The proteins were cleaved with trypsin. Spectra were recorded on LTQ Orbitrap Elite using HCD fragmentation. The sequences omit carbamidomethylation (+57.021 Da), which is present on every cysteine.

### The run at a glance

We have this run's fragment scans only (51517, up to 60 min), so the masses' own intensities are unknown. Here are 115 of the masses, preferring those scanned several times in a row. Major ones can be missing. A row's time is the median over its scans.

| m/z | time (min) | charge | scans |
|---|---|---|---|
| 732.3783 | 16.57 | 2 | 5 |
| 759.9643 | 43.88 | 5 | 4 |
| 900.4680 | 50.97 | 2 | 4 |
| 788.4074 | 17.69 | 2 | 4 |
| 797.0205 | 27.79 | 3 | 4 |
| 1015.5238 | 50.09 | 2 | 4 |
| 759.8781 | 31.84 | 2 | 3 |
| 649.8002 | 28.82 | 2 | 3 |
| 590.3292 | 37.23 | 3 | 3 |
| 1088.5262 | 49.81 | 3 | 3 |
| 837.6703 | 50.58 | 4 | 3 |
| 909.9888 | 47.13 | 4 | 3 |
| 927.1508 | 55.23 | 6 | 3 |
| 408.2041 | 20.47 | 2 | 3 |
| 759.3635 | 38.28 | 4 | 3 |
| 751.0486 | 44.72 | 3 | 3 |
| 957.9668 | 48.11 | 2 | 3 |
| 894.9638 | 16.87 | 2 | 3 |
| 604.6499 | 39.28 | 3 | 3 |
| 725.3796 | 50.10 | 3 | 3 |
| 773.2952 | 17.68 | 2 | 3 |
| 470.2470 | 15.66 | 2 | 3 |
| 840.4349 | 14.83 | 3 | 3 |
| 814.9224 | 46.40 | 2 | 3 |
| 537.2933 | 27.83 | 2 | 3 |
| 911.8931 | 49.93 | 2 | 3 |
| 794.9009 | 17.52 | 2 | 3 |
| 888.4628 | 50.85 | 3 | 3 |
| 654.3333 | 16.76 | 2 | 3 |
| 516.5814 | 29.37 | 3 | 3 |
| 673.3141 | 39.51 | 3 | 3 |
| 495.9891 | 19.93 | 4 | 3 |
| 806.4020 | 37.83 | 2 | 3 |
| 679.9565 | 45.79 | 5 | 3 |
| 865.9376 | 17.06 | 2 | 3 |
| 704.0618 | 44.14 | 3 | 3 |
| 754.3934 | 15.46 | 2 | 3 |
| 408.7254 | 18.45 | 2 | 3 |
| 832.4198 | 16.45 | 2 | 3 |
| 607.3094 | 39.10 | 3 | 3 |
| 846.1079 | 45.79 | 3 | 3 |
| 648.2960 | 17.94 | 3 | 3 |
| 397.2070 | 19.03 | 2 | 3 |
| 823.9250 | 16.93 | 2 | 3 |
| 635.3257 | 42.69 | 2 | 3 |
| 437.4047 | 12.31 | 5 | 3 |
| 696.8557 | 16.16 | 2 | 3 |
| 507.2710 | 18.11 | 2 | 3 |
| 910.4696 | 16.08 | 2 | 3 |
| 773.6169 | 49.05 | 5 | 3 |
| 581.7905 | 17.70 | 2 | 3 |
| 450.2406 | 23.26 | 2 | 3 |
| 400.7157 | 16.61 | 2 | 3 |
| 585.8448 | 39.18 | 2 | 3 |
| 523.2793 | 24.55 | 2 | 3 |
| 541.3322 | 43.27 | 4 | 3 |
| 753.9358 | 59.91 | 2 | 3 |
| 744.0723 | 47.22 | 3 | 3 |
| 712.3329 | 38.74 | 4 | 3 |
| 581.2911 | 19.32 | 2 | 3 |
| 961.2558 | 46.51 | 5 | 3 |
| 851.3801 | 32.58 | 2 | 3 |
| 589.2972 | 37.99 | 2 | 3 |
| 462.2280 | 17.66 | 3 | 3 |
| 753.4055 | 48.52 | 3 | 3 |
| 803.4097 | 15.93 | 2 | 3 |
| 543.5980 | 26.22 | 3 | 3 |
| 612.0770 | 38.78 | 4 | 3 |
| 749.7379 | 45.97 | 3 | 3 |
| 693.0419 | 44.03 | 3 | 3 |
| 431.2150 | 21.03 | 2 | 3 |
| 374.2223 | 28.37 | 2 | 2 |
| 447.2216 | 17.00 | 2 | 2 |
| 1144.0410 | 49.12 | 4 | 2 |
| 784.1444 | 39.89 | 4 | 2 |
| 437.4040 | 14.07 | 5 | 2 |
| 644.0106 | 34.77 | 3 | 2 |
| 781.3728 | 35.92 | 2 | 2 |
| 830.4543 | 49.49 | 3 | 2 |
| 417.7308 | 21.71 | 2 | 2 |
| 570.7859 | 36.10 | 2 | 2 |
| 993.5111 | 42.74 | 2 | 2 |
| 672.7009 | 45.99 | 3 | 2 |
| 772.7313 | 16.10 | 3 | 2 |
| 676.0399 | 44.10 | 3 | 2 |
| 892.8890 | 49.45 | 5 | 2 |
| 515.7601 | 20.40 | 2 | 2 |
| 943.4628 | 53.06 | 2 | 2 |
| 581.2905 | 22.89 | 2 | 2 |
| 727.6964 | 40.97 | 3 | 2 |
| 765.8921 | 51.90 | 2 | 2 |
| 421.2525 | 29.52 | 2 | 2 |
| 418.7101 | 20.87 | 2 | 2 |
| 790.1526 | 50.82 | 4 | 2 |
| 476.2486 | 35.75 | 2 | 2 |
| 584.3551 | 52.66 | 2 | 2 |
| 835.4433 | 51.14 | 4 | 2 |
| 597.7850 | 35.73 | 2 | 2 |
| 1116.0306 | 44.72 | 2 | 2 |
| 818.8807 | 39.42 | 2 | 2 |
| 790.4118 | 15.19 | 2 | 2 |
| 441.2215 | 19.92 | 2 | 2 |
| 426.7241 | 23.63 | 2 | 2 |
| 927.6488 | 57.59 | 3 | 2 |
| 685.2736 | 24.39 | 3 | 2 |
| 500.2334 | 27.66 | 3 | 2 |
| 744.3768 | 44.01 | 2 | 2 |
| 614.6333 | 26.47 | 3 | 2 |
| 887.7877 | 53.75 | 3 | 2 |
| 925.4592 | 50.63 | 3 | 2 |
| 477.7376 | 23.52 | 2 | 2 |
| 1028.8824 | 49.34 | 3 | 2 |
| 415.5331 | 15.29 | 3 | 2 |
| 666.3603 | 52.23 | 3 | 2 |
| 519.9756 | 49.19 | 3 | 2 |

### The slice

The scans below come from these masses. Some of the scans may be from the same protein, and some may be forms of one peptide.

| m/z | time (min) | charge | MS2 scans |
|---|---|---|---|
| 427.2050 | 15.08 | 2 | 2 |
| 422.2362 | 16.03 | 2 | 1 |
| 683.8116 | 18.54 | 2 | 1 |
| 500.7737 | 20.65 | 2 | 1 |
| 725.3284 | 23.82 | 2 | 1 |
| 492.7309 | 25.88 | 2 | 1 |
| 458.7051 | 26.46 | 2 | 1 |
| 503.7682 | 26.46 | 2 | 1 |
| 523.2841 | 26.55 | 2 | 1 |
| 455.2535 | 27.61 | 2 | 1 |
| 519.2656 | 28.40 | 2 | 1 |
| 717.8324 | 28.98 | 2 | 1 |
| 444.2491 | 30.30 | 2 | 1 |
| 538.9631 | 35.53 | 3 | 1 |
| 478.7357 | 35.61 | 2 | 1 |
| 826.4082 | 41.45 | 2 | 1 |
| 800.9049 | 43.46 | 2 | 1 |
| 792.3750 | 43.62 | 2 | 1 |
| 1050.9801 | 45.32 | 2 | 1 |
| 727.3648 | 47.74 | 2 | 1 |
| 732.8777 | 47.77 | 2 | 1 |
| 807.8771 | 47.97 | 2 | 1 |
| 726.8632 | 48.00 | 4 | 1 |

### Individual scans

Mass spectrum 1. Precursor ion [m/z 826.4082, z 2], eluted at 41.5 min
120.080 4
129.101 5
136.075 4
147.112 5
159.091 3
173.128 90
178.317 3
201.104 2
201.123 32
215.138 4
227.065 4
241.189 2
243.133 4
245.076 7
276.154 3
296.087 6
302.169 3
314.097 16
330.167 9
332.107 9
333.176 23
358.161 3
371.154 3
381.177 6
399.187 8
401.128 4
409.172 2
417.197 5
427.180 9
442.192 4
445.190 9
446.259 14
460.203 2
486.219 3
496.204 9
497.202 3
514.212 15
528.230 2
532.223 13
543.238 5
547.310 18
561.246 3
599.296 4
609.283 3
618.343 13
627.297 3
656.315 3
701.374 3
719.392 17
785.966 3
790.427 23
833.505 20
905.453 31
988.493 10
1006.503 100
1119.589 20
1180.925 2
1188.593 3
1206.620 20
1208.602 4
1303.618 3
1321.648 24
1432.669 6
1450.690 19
Call: SIEDSITDATATIGEK with an M+1 precursor
ID confidence: 0.99
Annotated peaks: {"y(1) +K": 147.11, "y(2) +E": 276.15, "y(3) +G": 333.18, "y(4) +I": 446.26, "y(5) +T": 547.31, "y(6) +A": 618.34, "y(7) +T": 719.39, "y(8) +A": 790.43, "y(9) +D": 905.45, "y(10) +T": 1006.50, "y(11) +I": 1119.59, "y(12) +S": 1206.62, "y(13) +D": 1321.65, "y(14) +E": 1450.69, "b(2) +SI": 201.12, "b(3) +E": 330.17, "b(4) +D": 445.19, "b(5) +S": 532.22, "y(1)-H2O": 129.10, "y(7)-H2O": 701.37, "y(10)-H2O": 988.49, "y(14)-H2O": 1432.67, "b(4)-H2O": 427.18, "b(5)-H2O": 514.21, "b(6)-H2O": 627.30, "a(2)": 173.13, "a(3)": 302.17, "a(4)": 417.20, "IT internal": 215.14, "ED-H2O internal": 227.07, "IE internal": 243.13, "ED internal": 245.08, "EDS-H2O internal": 314.10, "EDS internal": 332.11, "IED internal": 358.16}

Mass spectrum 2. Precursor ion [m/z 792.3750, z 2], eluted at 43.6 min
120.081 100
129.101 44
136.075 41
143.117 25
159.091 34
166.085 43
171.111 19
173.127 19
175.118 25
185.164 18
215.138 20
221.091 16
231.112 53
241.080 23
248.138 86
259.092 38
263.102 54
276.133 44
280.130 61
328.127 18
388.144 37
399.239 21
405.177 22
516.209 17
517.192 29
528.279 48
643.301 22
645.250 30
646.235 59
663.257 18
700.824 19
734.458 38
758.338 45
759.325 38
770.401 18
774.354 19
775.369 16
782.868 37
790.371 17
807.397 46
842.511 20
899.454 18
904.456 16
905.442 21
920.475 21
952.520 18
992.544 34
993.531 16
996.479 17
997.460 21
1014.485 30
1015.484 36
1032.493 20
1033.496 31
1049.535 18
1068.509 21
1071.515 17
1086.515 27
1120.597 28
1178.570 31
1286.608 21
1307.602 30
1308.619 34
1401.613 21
Call: QFEEEIKQAAENF with an M+1 precursor
ID confidence: 0.99
Annotated peaks: {"y(1) +F": 166.09, "y(2) +N": 280.13, "y(7)": 807.40, "y(8) +I": 920.48, "y(9) +E": 1049.54, "y(10) +E": 1178.57, "y(11) +E": 1307.60, "b(2) +QF": 276.13, "b(3) +E": 405.18, "b(5) +EE": 663.26, "b(7) +IK": 904.46, "b(8) +Q": 1032.49, "y(2)-NH3": 263.10, "y(7)-NH3": 790.37, "b(3)-NH3": 388.14, "b(4)-H2O": 516.21, "b(4)-NH3": 517.19, "b(5)-H2O": 645.25, "b(5)-NH3": 646.24, "b(6)-H2O": 758.34, "b(6)-NH3": 759.33, "b(8)-H2O": 1014.49, "b(8)-NH3": 1015.48, "b(9)-NH3": 1086.52, "b(11)-NH3": 1286.61, "b(11)-H2O 2+": 643.30, "b(12)-NH3 2+": 700.82, "a(2)": 248.14, "p-H2O 2+": 782.87, "EE-H2O internal": 241.08, "EE internal": 259.09, "imm(F)": 120.08, "b(8) isotope": 1033.50}

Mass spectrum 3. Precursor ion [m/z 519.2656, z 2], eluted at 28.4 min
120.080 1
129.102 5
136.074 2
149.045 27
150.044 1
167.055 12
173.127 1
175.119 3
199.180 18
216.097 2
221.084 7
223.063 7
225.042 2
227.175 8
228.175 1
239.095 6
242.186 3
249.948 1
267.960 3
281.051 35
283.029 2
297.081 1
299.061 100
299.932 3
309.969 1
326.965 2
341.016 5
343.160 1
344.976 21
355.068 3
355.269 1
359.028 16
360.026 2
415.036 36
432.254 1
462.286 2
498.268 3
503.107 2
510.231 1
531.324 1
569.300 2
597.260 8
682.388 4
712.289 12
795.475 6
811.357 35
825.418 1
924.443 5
Call: IIVDSYGDR
ID confidence: 0.99
Annotated peaks: {"y(1) +R": 175.12, "y(4) +YGD": 510.23, "y(5) +S": 597.26, "y(6) +D": 712.29, "y(7) +V": 811.36, "y(8) +I": 924.44, "b(2) +II": 227.18, "a(2)": 199.18, "imm(Y)": 136.07}
Probable co-eluting peptide: IKIIAPPER, 2+, precursor 518.83. Ions: b(2) 242.19, b(3) 355.27, y(4) 498.27, y(5) 569.30, y(6) 682.39, y(7) 795.48

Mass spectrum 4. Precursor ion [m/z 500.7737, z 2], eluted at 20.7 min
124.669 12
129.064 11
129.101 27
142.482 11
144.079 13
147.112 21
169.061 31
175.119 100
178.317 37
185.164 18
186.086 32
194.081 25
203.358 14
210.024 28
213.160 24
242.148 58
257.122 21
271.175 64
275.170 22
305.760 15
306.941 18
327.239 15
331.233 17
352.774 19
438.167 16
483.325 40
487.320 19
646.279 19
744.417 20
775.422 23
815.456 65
Call: GQAEQLVQK
ID confidence: 0.99
Annotated peaks: {"y(1) +K": 147.11, "y(2) +Q": 275.17, "y(4) +LV": 487.32, "y(6) +EQ": 744.42, "y(7) +A": 815.46, "b(2) +GQ": 186.09, "b(3) +A": 257.12, "y(1)-H2O": 129.10, "b(2)-NH3": 169.06}

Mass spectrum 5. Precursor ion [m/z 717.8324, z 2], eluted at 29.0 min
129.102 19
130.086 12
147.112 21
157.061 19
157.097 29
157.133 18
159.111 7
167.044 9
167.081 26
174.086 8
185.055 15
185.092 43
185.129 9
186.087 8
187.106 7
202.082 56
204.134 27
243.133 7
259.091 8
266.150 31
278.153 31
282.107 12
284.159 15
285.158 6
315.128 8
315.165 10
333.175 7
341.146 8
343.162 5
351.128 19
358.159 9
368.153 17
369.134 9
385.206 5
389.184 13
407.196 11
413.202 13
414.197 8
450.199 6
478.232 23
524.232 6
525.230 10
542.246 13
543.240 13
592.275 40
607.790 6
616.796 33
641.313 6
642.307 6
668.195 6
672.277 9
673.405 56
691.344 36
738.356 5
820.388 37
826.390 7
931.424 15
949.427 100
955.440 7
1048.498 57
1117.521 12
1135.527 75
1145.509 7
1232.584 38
Call: SNPSVEEVNAEMK with an M+1 precursor
ID confidence: 0.99
Annotated peaks: {"y(1) +K": 147.11, "y(2) +M": 278.15, "y(3) +E": 407.20, "y(4) +A": 478.23, "y(5) +N": 592.28, "y(6) +V": 691.34, "y(7) +E": 820.39, "y(8) +E": 949.43, "y(9) +V": 1048.50, "y(10) +S": 1135.53, "y(11) +P": 1232.58, "y(11) 2+": 616.80, "b(2) +SN": 202.08, "y(1)-H2O": 129.10, "y(1)-NH3": 130.09, "y(3)-H2O": 389.18, "y(8)-H2O": 931.42, "y(10)-H2O": 1117.52, "y(11)-H2O 2+": 607.79, "b(2)-NH3": 185.06, "b(3)-NH3": 282.11, "b(4)-H2O": 368.15, "a(2)": 174.09, "PS-CO internal": 157.10, "SV-CO internal": 159.11, "PS-H2O internal": 167.08, "PS internal": 185.09, "NA internal": 186.09, "SV internal": 187.11, "EE internal": 259.09, "PSV-H2O internal": 266.15, "PSV internal": 284.16, "VNA internal": 285.16, "NAE internal": 315.13, "EVN internal": 343.16, "VEE internal": 358.16, "PSVE internal": 413.20, "EVNA internal": 414.20, "PSVEE internal": 542.25, "PSVEEV internal": 641.31}

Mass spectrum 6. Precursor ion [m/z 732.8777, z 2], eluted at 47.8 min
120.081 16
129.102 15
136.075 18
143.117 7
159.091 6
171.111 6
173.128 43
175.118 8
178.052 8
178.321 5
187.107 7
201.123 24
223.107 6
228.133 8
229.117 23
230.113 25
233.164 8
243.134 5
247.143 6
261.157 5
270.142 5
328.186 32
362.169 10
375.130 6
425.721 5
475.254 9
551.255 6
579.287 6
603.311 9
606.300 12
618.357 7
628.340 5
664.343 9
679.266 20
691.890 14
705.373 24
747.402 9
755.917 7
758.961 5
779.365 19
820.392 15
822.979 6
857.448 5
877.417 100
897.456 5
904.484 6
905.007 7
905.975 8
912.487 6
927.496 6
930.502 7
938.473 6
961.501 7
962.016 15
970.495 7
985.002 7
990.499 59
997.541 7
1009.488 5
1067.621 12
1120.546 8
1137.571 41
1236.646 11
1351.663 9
Call: IDVFLGDVCIASR
ID confidence: 0.99
Annotated peaks: {"y(1) +R": 175.12, "y(5)": 606.30, "y(6) +V": 705.37, "y(7) +D": 820.39, "y(8) +G": 877.42, "y(9) +L": 990.50, "y(10) +F": 1137.57, "y(11) +V": 1236.65, "y(12) +D": 1351.66, "b(2) +ID": 229.12, "b(3) +V": 328.19, "b(4) +F": 475.25, "y(10)-NH3": 1120.55, "a(2)": 201.12, "LG-CO internal": 143.12, "LG internal": 171.11, "FL-CO internal": 233.16, "VF internal": 247.14, "FL internal": 261.16, "DVF internal": 362.17, "DVC internal": 375.13, "imm(F)": 120.08}

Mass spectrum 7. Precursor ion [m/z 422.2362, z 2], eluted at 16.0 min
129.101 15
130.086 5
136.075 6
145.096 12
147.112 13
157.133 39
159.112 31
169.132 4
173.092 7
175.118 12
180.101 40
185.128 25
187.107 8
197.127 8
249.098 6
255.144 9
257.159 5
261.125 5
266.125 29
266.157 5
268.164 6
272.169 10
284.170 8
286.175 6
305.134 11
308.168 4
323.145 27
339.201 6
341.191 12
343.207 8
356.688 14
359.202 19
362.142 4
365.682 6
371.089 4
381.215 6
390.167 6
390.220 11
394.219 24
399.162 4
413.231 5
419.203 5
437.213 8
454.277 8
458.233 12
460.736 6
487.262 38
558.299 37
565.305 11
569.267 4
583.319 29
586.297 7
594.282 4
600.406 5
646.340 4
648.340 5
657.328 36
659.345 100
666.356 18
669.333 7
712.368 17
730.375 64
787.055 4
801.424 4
Call: LATAQSPR
ID confidence: 0.99
Annotated peaks: {"y(1) +R": 175.12, "y(2) +P": 272.17, "y(3) +S": 359.20, "y(4) +Q": 487.26, "y(5) +A": 558.30, "y(6) +T": 659.35, "y(7) +A": 730.38, "b(2) +LA": 185.13, "b(3) +T": 286.18, "y(2)-NH3": 255.14, "y(3)-H2O": 341.19, "y(7)-H2O": 712.37, "y(7)-H2O 2+": 356.69, "b(3)-H2O": 268.16, "b(4)-H2O": 339.20, "a(2)": 157.13, "p-H2O 2+": 413.23, "AT-CO internal": 145.10, "AT internal": 173.09}

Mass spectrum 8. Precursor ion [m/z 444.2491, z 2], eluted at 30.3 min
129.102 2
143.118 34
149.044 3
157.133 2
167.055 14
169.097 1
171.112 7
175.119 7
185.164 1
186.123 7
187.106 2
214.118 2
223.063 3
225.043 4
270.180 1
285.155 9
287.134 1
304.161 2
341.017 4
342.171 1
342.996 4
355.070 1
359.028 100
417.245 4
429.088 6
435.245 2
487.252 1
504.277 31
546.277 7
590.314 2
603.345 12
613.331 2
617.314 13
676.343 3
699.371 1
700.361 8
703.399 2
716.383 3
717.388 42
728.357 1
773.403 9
Call: GINVSLER
ID confidence: 0.99
Annotated peaks: {"y(1) +R": 175.12, "y(2) +E": 304.16, "y(3) +L": 417.25, "y(4) +S": 504.28, "y(5) +V": 603.35, "y(6) +N": 717.39, "b(2) +GI": 171.11, "b(3) +N": 285.16, "y(2)-NH3": 287.13, "y(4)-NH3": 487.25, "y(6)-H2O": 699.37, "y(6)-NH3": 700.36, "a(2)": 143.12, "p-H2O 2+": 435.25, "VS-H2O internal": 169.10, "NV-CO internal": 186.12, "VS internal": 187.11, "NV internal": 214.12}

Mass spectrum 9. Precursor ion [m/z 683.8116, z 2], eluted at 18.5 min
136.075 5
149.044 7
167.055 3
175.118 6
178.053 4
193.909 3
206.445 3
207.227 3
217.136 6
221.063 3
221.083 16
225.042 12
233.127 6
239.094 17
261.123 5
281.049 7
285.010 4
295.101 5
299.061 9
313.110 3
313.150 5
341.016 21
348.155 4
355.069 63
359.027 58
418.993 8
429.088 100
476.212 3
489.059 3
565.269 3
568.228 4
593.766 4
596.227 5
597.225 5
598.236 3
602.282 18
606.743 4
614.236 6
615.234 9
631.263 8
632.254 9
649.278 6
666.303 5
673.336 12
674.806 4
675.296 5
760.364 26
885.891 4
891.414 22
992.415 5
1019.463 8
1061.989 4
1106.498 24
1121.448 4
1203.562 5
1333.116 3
Call: YPSQMSGGQQQR
ID confidence: 0.99
Annotated peaks: {"y(1) +R": 175.12, "y(6)": 673.34, "y(7) +S": 760.36, "y(8) +M": 891.41, "y(9) +Q": 1019.46, "y(10) +S": 1106.50, "y(11) +P": 1203.56, "y(11) 2+": 602.28, "b(2) +YP": 261.12, "b(3) +S": 348.16, "b(4) +Q": 476.21, "y(11)-NH3 2+": 593.77, "a(2)": 233.13, "p-H2O 2+": 674.81, "p-NH3 2+": 675.30, "PSQ internal": 313.15, "imm(Y)": 136.08}

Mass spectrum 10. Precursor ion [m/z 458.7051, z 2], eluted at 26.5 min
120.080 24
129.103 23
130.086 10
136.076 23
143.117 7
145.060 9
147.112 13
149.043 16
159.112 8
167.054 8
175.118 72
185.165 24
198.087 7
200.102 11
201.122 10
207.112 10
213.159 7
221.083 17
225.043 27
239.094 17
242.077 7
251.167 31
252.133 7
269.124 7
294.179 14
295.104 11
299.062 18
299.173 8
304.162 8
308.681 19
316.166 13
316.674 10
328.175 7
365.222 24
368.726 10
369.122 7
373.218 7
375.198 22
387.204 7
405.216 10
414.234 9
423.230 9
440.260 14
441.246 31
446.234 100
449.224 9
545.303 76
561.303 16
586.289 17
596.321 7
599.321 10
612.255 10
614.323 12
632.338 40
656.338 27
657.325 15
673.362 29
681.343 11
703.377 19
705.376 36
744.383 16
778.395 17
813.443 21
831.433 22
Call: DGSAYEFK
ID confidence: 0.90
Annotated peaks: {"y(1) +K": 147.11, "y(2) +F": 294.18, "y(3) +E": 423.23, "y(4) +Y": 586.29, "y(5) +A": 657.33, "y(1)-H2O": 129.10, "y(1)-NH3": 130.09, "y(3)-H2O": 405.22, "b(3)-H2O": 242.08, "a(2)": 145.06, "imm(F)": 120.08, "imm(Y)": 136.08}

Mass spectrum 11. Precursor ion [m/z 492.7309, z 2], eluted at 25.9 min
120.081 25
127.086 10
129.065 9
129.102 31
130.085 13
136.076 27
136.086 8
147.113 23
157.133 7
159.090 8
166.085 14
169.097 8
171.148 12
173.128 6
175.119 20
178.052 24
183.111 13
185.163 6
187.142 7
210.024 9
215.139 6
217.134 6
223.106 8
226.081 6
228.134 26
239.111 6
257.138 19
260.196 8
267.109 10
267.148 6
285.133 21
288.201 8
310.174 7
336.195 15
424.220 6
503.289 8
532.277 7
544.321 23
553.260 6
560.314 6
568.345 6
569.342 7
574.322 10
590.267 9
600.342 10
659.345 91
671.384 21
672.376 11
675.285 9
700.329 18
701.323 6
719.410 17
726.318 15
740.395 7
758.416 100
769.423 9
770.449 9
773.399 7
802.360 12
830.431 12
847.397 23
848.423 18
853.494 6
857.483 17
Call: HFFENYK
ID confidence: 0.99
Annotated peaks: {"y(1) +K": 147.11, "y(2) +Y": 310.17, "y(3) +N": 424.22, "y(4) +E": 553.26, "y(5) +F": 700.33, "y(6) +F": 847.40, "b(2) +HF": 285.13, "b(5) +FEN": 675.29, "y(1)-H2O": 129.10, "y(1)-NH3": 130.09, "a(2)": 257.14, "imm(F)": 120.08, "imm(Y)": 136.08}

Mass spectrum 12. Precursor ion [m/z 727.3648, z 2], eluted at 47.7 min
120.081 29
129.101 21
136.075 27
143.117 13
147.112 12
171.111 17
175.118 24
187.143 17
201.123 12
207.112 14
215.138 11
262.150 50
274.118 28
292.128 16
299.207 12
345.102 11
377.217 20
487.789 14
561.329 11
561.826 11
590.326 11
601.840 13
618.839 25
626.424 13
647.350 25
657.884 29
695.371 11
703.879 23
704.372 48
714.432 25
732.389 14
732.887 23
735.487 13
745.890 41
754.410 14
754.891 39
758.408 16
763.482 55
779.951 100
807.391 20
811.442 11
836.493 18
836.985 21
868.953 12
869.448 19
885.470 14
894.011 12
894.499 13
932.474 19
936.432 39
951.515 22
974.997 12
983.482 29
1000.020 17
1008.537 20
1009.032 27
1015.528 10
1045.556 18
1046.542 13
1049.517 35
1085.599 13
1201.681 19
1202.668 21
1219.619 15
Call: FSGLIETMDEAIK
ID confidence: 0.99
Annotated peaks: {"y(1) +K": 147.11, "y(7)": 807.39, "y(8) +E": 936.43, "y(9) +I": 1049.52, "y(11) +GL": 1219.62, "b(3) +FSG": 292.13, "y(1)-H2O": 129.10, "b(3)-H2O": 274.12, "a(2)": 207.11, "imm(F)": 120.08}

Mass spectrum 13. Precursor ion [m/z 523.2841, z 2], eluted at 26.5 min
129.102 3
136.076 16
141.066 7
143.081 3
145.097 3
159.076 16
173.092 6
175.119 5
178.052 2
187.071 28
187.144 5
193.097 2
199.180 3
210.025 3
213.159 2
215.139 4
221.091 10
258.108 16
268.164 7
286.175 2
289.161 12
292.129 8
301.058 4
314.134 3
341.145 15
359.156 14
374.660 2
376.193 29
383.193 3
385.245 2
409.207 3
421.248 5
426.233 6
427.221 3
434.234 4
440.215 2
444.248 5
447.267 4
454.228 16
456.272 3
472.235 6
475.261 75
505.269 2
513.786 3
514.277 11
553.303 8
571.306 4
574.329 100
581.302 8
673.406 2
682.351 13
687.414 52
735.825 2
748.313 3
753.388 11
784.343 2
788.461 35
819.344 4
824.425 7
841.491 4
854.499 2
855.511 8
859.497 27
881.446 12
Call: GEATLVVSGGR
ID confidence: 0.99
Annotated peaks: {"y(1) +R": 175.12, "y(3) +GG": 289.16, "y(4) +S": 376.19, "y(5) +V": 475.26, "y(6) +V": 574.33, "y(7) +L": 687.41, "y(8) +T": 788.46, "y(9) +A": 859.50, "b(2) +GE": 187.07, "b(3) +A": 258.11, "b(4) +T": 359.16, "b(5) +L": 472.24, "b(6) +V": 571.31, "y(9)-H2O": 841.49, "y(9)-H2O 2+": 421.25, "b(4)-H2O": 341.15, "b(5)-H2O": 454.23, "a(2)": 159.08, "p-H2O 2+": 514.28, "AT-CO internal": 145.10, "AT internal": 173.09, "TL-CO internal": 187.14, "LV internal": 213.16, "TL internal": 215.14, "ATL-H2O internal": 268.16, "ATL internal": 286.18, "ATLV internal": 385.25}
Probable co-eluting peptide: YGAATFTSAR, 2+, precursor 522.76. Ions: b(2) 221.09, b(3) 292.13, y(4) 434.23, y(5) 581.30, y(6) 682.35, y(7) 753.39, y(8) 824.43, y(9) 881.45

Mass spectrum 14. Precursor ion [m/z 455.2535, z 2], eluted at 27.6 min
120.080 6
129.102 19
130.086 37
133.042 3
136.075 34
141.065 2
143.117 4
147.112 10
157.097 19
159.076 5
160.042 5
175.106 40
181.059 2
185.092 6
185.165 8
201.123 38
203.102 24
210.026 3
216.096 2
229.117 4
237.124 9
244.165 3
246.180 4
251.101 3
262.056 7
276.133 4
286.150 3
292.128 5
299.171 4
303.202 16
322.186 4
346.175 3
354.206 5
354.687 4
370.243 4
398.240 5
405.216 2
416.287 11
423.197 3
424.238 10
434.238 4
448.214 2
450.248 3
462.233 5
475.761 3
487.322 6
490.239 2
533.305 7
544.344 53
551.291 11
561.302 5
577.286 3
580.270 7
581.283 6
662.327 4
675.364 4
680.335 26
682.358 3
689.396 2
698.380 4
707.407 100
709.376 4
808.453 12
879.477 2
Call: TTYGALGVK
ID confidence: 0.99
Annotated peaks: {"y(1) +K": 147.11, "y(2) +V": 246.18, "y(3) +G": 303.20, "y(4) +L": 416.29, "y(5) +A": 487.32, "y(5) 2+": 244.17, "y(6) +G": 544.34, "y(7) +Y": 707.41, "y(7) 2+": 354.21, "y(8) +T": 808.45, "b(2) +TT": 203.10, "y(1)-H2O": 129.10, "y(1)-NH3": 130.09, "b(2)-H2O": 185.09, "a(2)": 175.11, "GV internal": 157.10, "YGA internal": 292.13, "GALG internal": 299.17, "imm(Y)": 136.08}

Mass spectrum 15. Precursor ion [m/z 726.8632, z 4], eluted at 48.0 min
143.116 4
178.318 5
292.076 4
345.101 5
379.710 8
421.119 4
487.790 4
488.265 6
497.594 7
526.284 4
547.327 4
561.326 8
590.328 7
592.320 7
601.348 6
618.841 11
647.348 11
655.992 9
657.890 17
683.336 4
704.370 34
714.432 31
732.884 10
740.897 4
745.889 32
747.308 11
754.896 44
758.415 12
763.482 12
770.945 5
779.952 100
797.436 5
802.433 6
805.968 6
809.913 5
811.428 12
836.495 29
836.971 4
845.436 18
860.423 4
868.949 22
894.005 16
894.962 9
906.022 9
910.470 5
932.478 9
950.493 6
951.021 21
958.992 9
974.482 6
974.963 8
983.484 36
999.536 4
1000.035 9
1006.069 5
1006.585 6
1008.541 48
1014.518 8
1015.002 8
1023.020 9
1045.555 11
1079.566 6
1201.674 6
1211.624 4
Call: MCELNVIQQVANVGHTSIVQNAWHR
ID confidence: 0.90
Annotated peaks: {"y(5)": 683.34, "y(7) +VQ": 910.47, "y(10) +TSI": 1211.62, "y(14) 2+": 809.91, "y(15) 2+ +A": 845.44, "y(16) 2+ +V": 894.96, "y(17) 2+ +Q": 958.99, "y(18) 2+ +Q": 1023.02, "y(19) 2+ +I": 1079.57, "b(2) +MC": 292.08, "b(3) +E": 421.12, "b(6) +LNV": 747.31, "y(17)-NH3 2+": 950.49, "y(18)-NH3 2+": 1014.52}

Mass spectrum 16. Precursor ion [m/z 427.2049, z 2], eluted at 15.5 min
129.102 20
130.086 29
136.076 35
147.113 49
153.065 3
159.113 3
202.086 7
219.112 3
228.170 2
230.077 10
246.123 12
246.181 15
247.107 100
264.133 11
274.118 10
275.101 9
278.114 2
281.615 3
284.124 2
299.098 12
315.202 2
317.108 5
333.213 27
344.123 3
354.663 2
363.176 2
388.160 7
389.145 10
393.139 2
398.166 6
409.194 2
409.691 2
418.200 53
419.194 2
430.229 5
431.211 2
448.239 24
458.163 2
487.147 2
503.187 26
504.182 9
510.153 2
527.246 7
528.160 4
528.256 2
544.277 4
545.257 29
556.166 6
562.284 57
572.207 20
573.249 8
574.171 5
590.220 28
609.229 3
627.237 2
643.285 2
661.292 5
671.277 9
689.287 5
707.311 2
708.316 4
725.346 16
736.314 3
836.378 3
Call: QYNDSVK
ID confidence: 0.99
Annotated peaks: {"y(1) +K": 147.11, "y(2) +V": 246.18, "y(3) +S": 333.21, "y(4) +D": 448.24, "y(5) +N": 562.28, "y(6) +Y": 725.35, "y(6) 2+": 363.18, "y(1)-H2O": 129.10, "y(1)-NH3": 130.09, "y(2)-H2O": 228.17, "y(3)-H2O": 315.20, "y(4)-H2O": 430.23, "y(4)-NH3": 431.21, "y(5)-H2O": 544.28, "y(5)-NH3": 545.26, "y(6)-NH3": 708.32, "y(6)-NH3 2+": 354.66, "b(2)-H2O": 274.12, "b(2)-NH3": 275.10, "b(3)-H2O": 388.16, "b(3)-NH3": 389.15, "b(4)-H2O": 503.19, "b(5)-H2O": 590.22, "b(6)-H2O": 689.29, "a(2)": 264.13, "p-H2O 2+": 418.20, "ND internal": 230.08, "YN internal": 278.11, "NDS-H2O internal": 299.10, "NDS internal": 317.11, "YND internal": 393.14, "imm(Y)": 136.08}

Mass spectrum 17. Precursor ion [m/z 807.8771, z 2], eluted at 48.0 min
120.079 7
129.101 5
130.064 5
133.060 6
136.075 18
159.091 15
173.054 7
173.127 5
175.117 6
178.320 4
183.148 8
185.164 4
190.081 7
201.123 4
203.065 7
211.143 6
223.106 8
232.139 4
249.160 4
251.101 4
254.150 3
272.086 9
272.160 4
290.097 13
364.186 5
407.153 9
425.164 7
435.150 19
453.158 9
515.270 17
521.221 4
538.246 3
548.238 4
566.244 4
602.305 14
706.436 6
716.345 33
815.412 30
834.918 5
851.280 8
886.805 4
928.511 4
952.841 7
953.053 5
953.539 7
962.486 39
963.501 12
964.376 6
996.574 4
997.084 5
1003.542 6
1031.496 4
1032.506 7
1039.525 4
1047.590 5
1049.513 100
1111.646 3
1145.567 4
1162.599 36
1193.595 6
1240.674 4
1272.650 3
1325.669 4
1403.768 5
Call: SDSYLSFVNSPWGR
ID confidence: 0.99
Annotated peaks: {"y(1) +R": 175.12, "y(2) +G": 232.14, "y(4) +PW": 515.27, "y(5) +S": 602.31, "y(6) +N": 716.35, "y(7) +V": 815.41, "y(8) +F": 962.49, "y(9) +S": 1049.51, "y(10) +L": 1162.60, "y(11) +Y": 1325.67, "b(2) +SD": 203.07, "b(3) +S": 290.10, "b(4) +Y": 453.16, "b(5) +L": 566.24, "y(9)-H2O": 1031.50, "y(10)-NH3": 1145.57, "b(3)-H2O": 272.09, "b(4)-H2O": 435.15, "b(5)-H2O": 548.24, "a(4)": 425.16, "a(5)": 538.25, "LS-CO internal": 173.13, "LS internal": 201.12, "SY-CO internal": 223.11, "SY internal": 251.10, "SYL internal": 364.19, "imm(F)": 120.08, "imm(Y)": 136.08, "imm(W)": 159.09}

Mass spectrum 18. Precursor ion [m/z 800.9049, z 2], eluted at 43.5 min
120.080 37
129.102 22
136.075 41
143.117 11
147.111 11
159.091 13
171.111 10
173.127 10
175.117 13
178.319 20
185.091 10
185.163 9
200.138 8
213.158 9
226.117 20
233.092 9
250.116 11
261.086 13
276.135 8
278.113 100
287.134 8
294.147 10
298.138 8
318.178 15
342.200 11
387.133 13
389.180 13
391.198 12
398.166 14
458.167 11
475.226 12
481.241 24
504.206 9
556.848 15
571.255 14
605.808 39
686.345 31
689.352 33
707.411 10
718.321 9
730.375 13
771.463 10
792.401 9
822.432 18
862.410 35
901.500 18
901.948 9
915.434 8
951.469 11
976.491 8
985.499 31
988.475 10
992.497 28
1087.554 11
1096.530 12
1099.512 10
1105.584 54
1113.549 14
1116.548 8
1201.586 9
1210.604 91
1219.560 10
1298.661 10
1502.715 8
Call: YNLPQYDLIYGGGK
ID confidence: 0.99
Annotated peaks: {"y(1) +K": 147.11, "y(4) +GGG": 318.18, "y(5) +Y": 481.24, "y(7) +LI": 707.41, "y(8) +D": 822.43, "y(9) +Y": 985.50, "y(10) +Q": 1113.55, "y(11) +P": 1210.60, "y(11) 2+": 605.81, "b(2) +YN": 278.11, "b(3) +L": 391.20, "y(1)-H2O": 129.10, "y(10)-NH3": 1096.53, "b(2)-NH3": 261.09, "a(2)": 250.12, "p-NH3 2+": 792.40, "DLI internal": 342.20, "PQY internal": 389.18, "PQYD internal": 504.21, "PQYDLI internal": 730.38, "imm(Y)": 136.08}

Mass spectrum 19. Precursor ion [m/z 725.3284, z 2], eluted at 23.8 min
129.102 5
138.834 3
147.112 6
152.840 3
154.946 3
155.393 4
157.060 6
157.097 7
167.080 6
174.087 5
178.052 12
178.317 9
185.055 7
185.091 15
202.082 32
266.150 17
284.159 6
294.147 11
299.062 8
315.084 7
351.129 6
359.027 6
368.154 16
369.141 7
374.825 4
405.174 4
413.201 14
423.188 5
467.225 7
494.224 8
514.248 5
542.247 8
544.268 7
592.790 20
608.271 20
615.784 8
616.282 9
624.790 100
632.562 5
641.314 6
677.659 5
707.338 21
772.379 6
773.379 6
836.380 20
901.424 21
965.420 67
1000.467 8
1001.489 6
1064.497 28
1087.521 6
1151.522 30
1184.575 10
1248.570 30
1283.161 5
Call: SNPSVEEVNAEM[Oxidation]K
ID confidence: 0.99
Annotated peaks: {"y(1) +K": 147.11, "y(2) +M[Oxidation]": 294.15, "y(3) +E": 423.19, "y(4) +A": 494.22, "y(5) +N": 608.27, "y(6) +V": 707.34, "y(7) +E": 836.38, "y(8) +E": 965.42, "y(9) +V": 1064.50, "y(10) +S": 1151.52, "y(11) +P": 1248.57, "y(11) 2+": 624.79, "b(2) +SN": 202.08, "y(1)-H2O": 129.10, "y(3)-H2O": 405.17, "y(5)-CH4SO": 544.27, "y(7)-CH4SO": 772.38, "y(8)-CH4SO": 901.42, "y(10)-CH4SO": 1087.52, "y(11)-CH4SO": 1184.58, "y(11)-CH4SO 2+": 592.79, "y(11)-H2O 2+": 615.78, "y(11)-NH3 2+": 616.28, "b(2)-NH3": 185.06, "b(4)-H2O": 368.15, "b(4)-NH3": 369.14, "b(5)-H2O": 467.23, "a(2)": 174.09, "PS-CO internal": 157.10, "PS-H2O internal": 167.08, "PS internal": 185.09, "PSV-H2O internal": 266.15, "PSV internal": 284.16, "PSVE internal": 413.20, "PSVEE internal": 542.25, "PSVEEV internal": 641.31}

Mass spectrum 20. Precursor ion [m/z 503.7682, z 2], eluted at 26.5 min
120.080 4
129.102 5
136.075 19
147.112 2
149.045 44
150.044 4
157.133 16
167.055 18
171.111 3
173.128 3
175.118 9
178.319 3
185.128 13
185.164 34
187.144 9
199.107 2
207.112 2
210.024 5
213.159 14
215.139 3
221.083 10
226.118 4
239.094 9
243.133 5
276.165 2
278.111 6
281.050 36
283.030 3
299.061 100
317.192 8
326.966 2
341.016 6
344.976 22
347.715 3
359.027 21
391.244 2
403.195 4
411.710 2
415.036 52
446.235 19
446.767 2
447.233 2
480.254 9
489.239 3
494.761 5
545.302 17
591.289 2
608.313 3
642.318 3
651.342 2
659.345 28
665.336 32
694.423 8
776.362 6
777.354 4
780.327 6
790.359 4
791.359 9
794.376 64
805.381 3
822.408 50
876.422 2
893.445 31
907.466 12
Call: VLEGQGFTR
ID confidence: 0.98
Annotated peaks: {"y(1) +R": 175.12, "y(2) +T": 276.17, "y(4) +GF": 480.25, "y(5) +Q": 608.31, "y(6) +G": 665.34, "y(7) +E": 794.38, "y(8) +L": 907.47, "b(2) +VL": 213.16, "y(5)-NH3": 591.29, "y(7)-H2O": 776.36, "y(7)-NH3": 777.35, "a(2)": 185.16, "p-H2O 2+": 494.76, "imm(F)": 120.08}

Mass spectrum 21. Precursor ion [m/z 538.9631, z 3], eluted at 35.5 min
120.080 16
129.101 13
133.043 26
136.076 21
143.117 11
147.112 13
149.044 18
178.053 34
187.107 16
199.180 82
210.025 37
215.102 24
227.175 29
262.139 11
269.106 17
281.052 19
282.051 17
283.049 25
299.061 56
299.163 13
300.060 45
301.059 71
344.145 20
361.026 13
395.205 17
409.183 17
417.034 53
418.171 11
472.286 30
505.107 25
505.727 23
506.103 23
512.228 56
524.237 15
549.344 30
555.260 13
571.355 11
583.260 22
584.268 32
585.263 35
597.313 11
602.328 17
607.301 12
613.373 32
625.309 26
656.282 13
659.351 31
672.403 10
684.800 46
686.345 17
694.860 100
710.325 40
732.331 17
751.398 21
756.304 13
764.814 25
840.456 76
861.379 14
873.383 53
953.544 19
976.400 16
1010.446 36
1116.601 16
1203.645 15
Call: LLANSYVPRPEIDK
ID confidence: 0.99
Annotated peaks: {"y(1) +K": 147.11, "y(2) +D": 262.14, "y(8)": 953.54, "y(9) +Y": 1116.60, "y(10) +S": 1203.65, "y(10) 2+": 602.33, "y(11) 2+ +N": 659.35, "y(12) 2+ +A": 694.86, "y(13) 2+ +L": 751.40, "b(2) +LL": 227.18, "y(1)-H2O": 129.10, "y(12)-NH3 2+": 686.35, "b(8)-H2O": 840.46, "a(2)": 199.18, "imm(Y)": 136.08}

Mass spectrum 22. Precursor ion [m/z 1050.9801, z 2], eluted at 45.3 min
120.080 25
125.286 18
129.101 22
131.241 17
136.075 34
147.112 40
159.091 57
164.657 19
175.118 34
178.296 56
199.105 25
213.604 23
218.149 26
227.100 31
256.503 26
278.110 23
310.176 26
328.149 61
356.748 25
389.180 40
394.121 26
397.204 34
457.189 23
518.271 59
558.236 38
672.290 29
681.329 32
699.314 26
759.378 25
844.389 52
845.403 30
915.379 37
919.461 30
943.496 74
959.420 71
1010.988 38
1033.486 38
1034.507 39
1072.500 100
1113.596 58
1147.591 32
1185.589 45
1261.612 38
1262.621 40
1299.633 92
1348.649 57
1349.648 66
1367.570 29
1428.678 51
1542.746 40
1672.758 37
Call: TPETENENIIDYYNWAK with an M+1 precursor
ID confidence: 0.98
Annotated peaks: {"y(1) +K": 147.11, "y(2) +A": 218.15, "y(4) +NW": 518.27, "y(5) +Y": 681.33, "y(6) +Y": 844.39, "y(7) +D": 959.42, "y(8) +I": 1072.50, "y(9) +I": 1185.59, "y(10) +N": 1299.63, "y(11) +E": 1428.68, "y(12) +N": 1542.75, "b(2) +TP": 199.11, "b(3) +E": 328.15, "b(5) +TE": 558.24, "b(6) +N": 672.29, "b(8) +EN": 915.38, "y(1)-H2O": 129.10, "PE internal": 227.10, "YN internal": 278.11, "PETE internal": 457.19, "imm(Y)": 136.08, "imm(W)": 159.09}

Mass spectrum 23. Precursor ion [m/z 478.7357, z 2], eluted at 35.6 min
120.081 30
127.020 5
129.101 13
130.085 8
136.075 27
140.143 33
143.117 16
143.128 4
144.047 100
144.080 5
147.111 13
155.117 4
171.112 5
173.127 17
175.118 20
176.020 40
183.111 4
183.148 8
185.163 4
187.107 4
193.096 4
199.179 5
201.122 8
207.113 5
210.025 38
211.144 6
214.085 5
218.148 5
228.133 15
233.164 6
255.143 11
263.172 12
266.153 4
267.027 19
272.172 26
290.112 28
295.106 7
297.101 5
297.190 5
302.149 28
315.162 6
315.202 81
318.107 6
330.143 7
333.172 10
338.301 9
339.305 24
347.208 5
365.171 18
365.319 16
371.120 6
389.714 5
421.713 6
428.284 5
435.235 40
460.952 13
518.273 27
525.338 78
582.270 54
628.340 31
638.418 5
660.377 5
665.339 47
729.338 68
Call: GGLFM[Oxidation]YPR
ID confidence: 0.99
Annotated peaks: {"y(1) +R": 175.12, "y(2) +P": 272.17, "y(3) +Y": 435.24, "y(4) +M[Oxidation]": 582.27, "y(5) +F": 729.34, "y(5) 2+": 365.17, "y(6) 2+ +L": 421.71, "b(3) +GGL": 228.13, "y(2)-NH3": 255.14, "y(4)-CH4SO": 518.27, "y(5)-CH4SO": 665.34, "y(5)-CH4SO 2+": 333.17, "y(6)-CH4SO 2+": 389.71, "imm(F)": 120.08, "imm(Y)": 136.08}

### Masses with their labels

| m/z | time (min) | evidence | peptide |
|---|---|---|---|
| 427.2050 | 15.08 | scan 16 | QYNDSVK |
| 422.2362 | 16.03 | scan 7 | LATAQSPR |
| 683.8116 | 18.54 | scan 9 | YPSQMSGGQQQR |
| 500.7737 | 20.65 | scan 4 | GQAEQLVQK |
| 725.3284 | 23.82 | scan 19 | SNPSVEEVNAEM[Oxidation]K |
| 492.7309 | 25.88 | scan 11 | HFFENYK |
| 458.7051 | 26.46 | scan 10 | DGSAYEFK |
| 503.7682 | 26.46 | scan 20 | VLEGQGFTR |
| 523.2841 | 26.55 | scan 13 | GEATLVVSGGR |
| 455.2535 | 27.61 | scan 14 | TTYGALGVK |
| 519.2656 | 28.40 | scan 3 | IIVDSYGDR |
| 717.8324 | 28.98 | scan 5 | SNPSVEEVNAEMK with an M+1 precursor |
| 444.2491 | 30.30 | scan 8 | GINVSLER |
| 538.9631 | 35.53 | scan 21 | LLANSYVPRPEIDK |
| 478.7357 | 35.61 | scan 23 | GGLFM[Oxidation]YPR |
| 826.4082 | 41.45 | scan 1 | SIEDSITDATATIGEK with an M+1 precursor |
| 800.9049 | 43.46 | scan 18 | YNLPQYDLIYGGGK |
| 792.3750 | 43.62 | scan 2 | QFEEEIKQAAENF with an M+1 precursor |
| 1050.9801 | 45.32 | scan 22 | TPETENENIIDYYNWAK with an M+1 precursor |
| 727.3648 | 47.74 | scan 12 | FSGLIETMDEAIK |
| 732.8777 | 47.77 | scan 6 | IDVFLGDVCIASR |
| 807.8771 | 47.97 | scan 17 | SDSYLSFVNSPWGR |
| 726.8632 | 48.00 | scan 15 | MCELNVIQQVANVGHTSIVQNAWHR |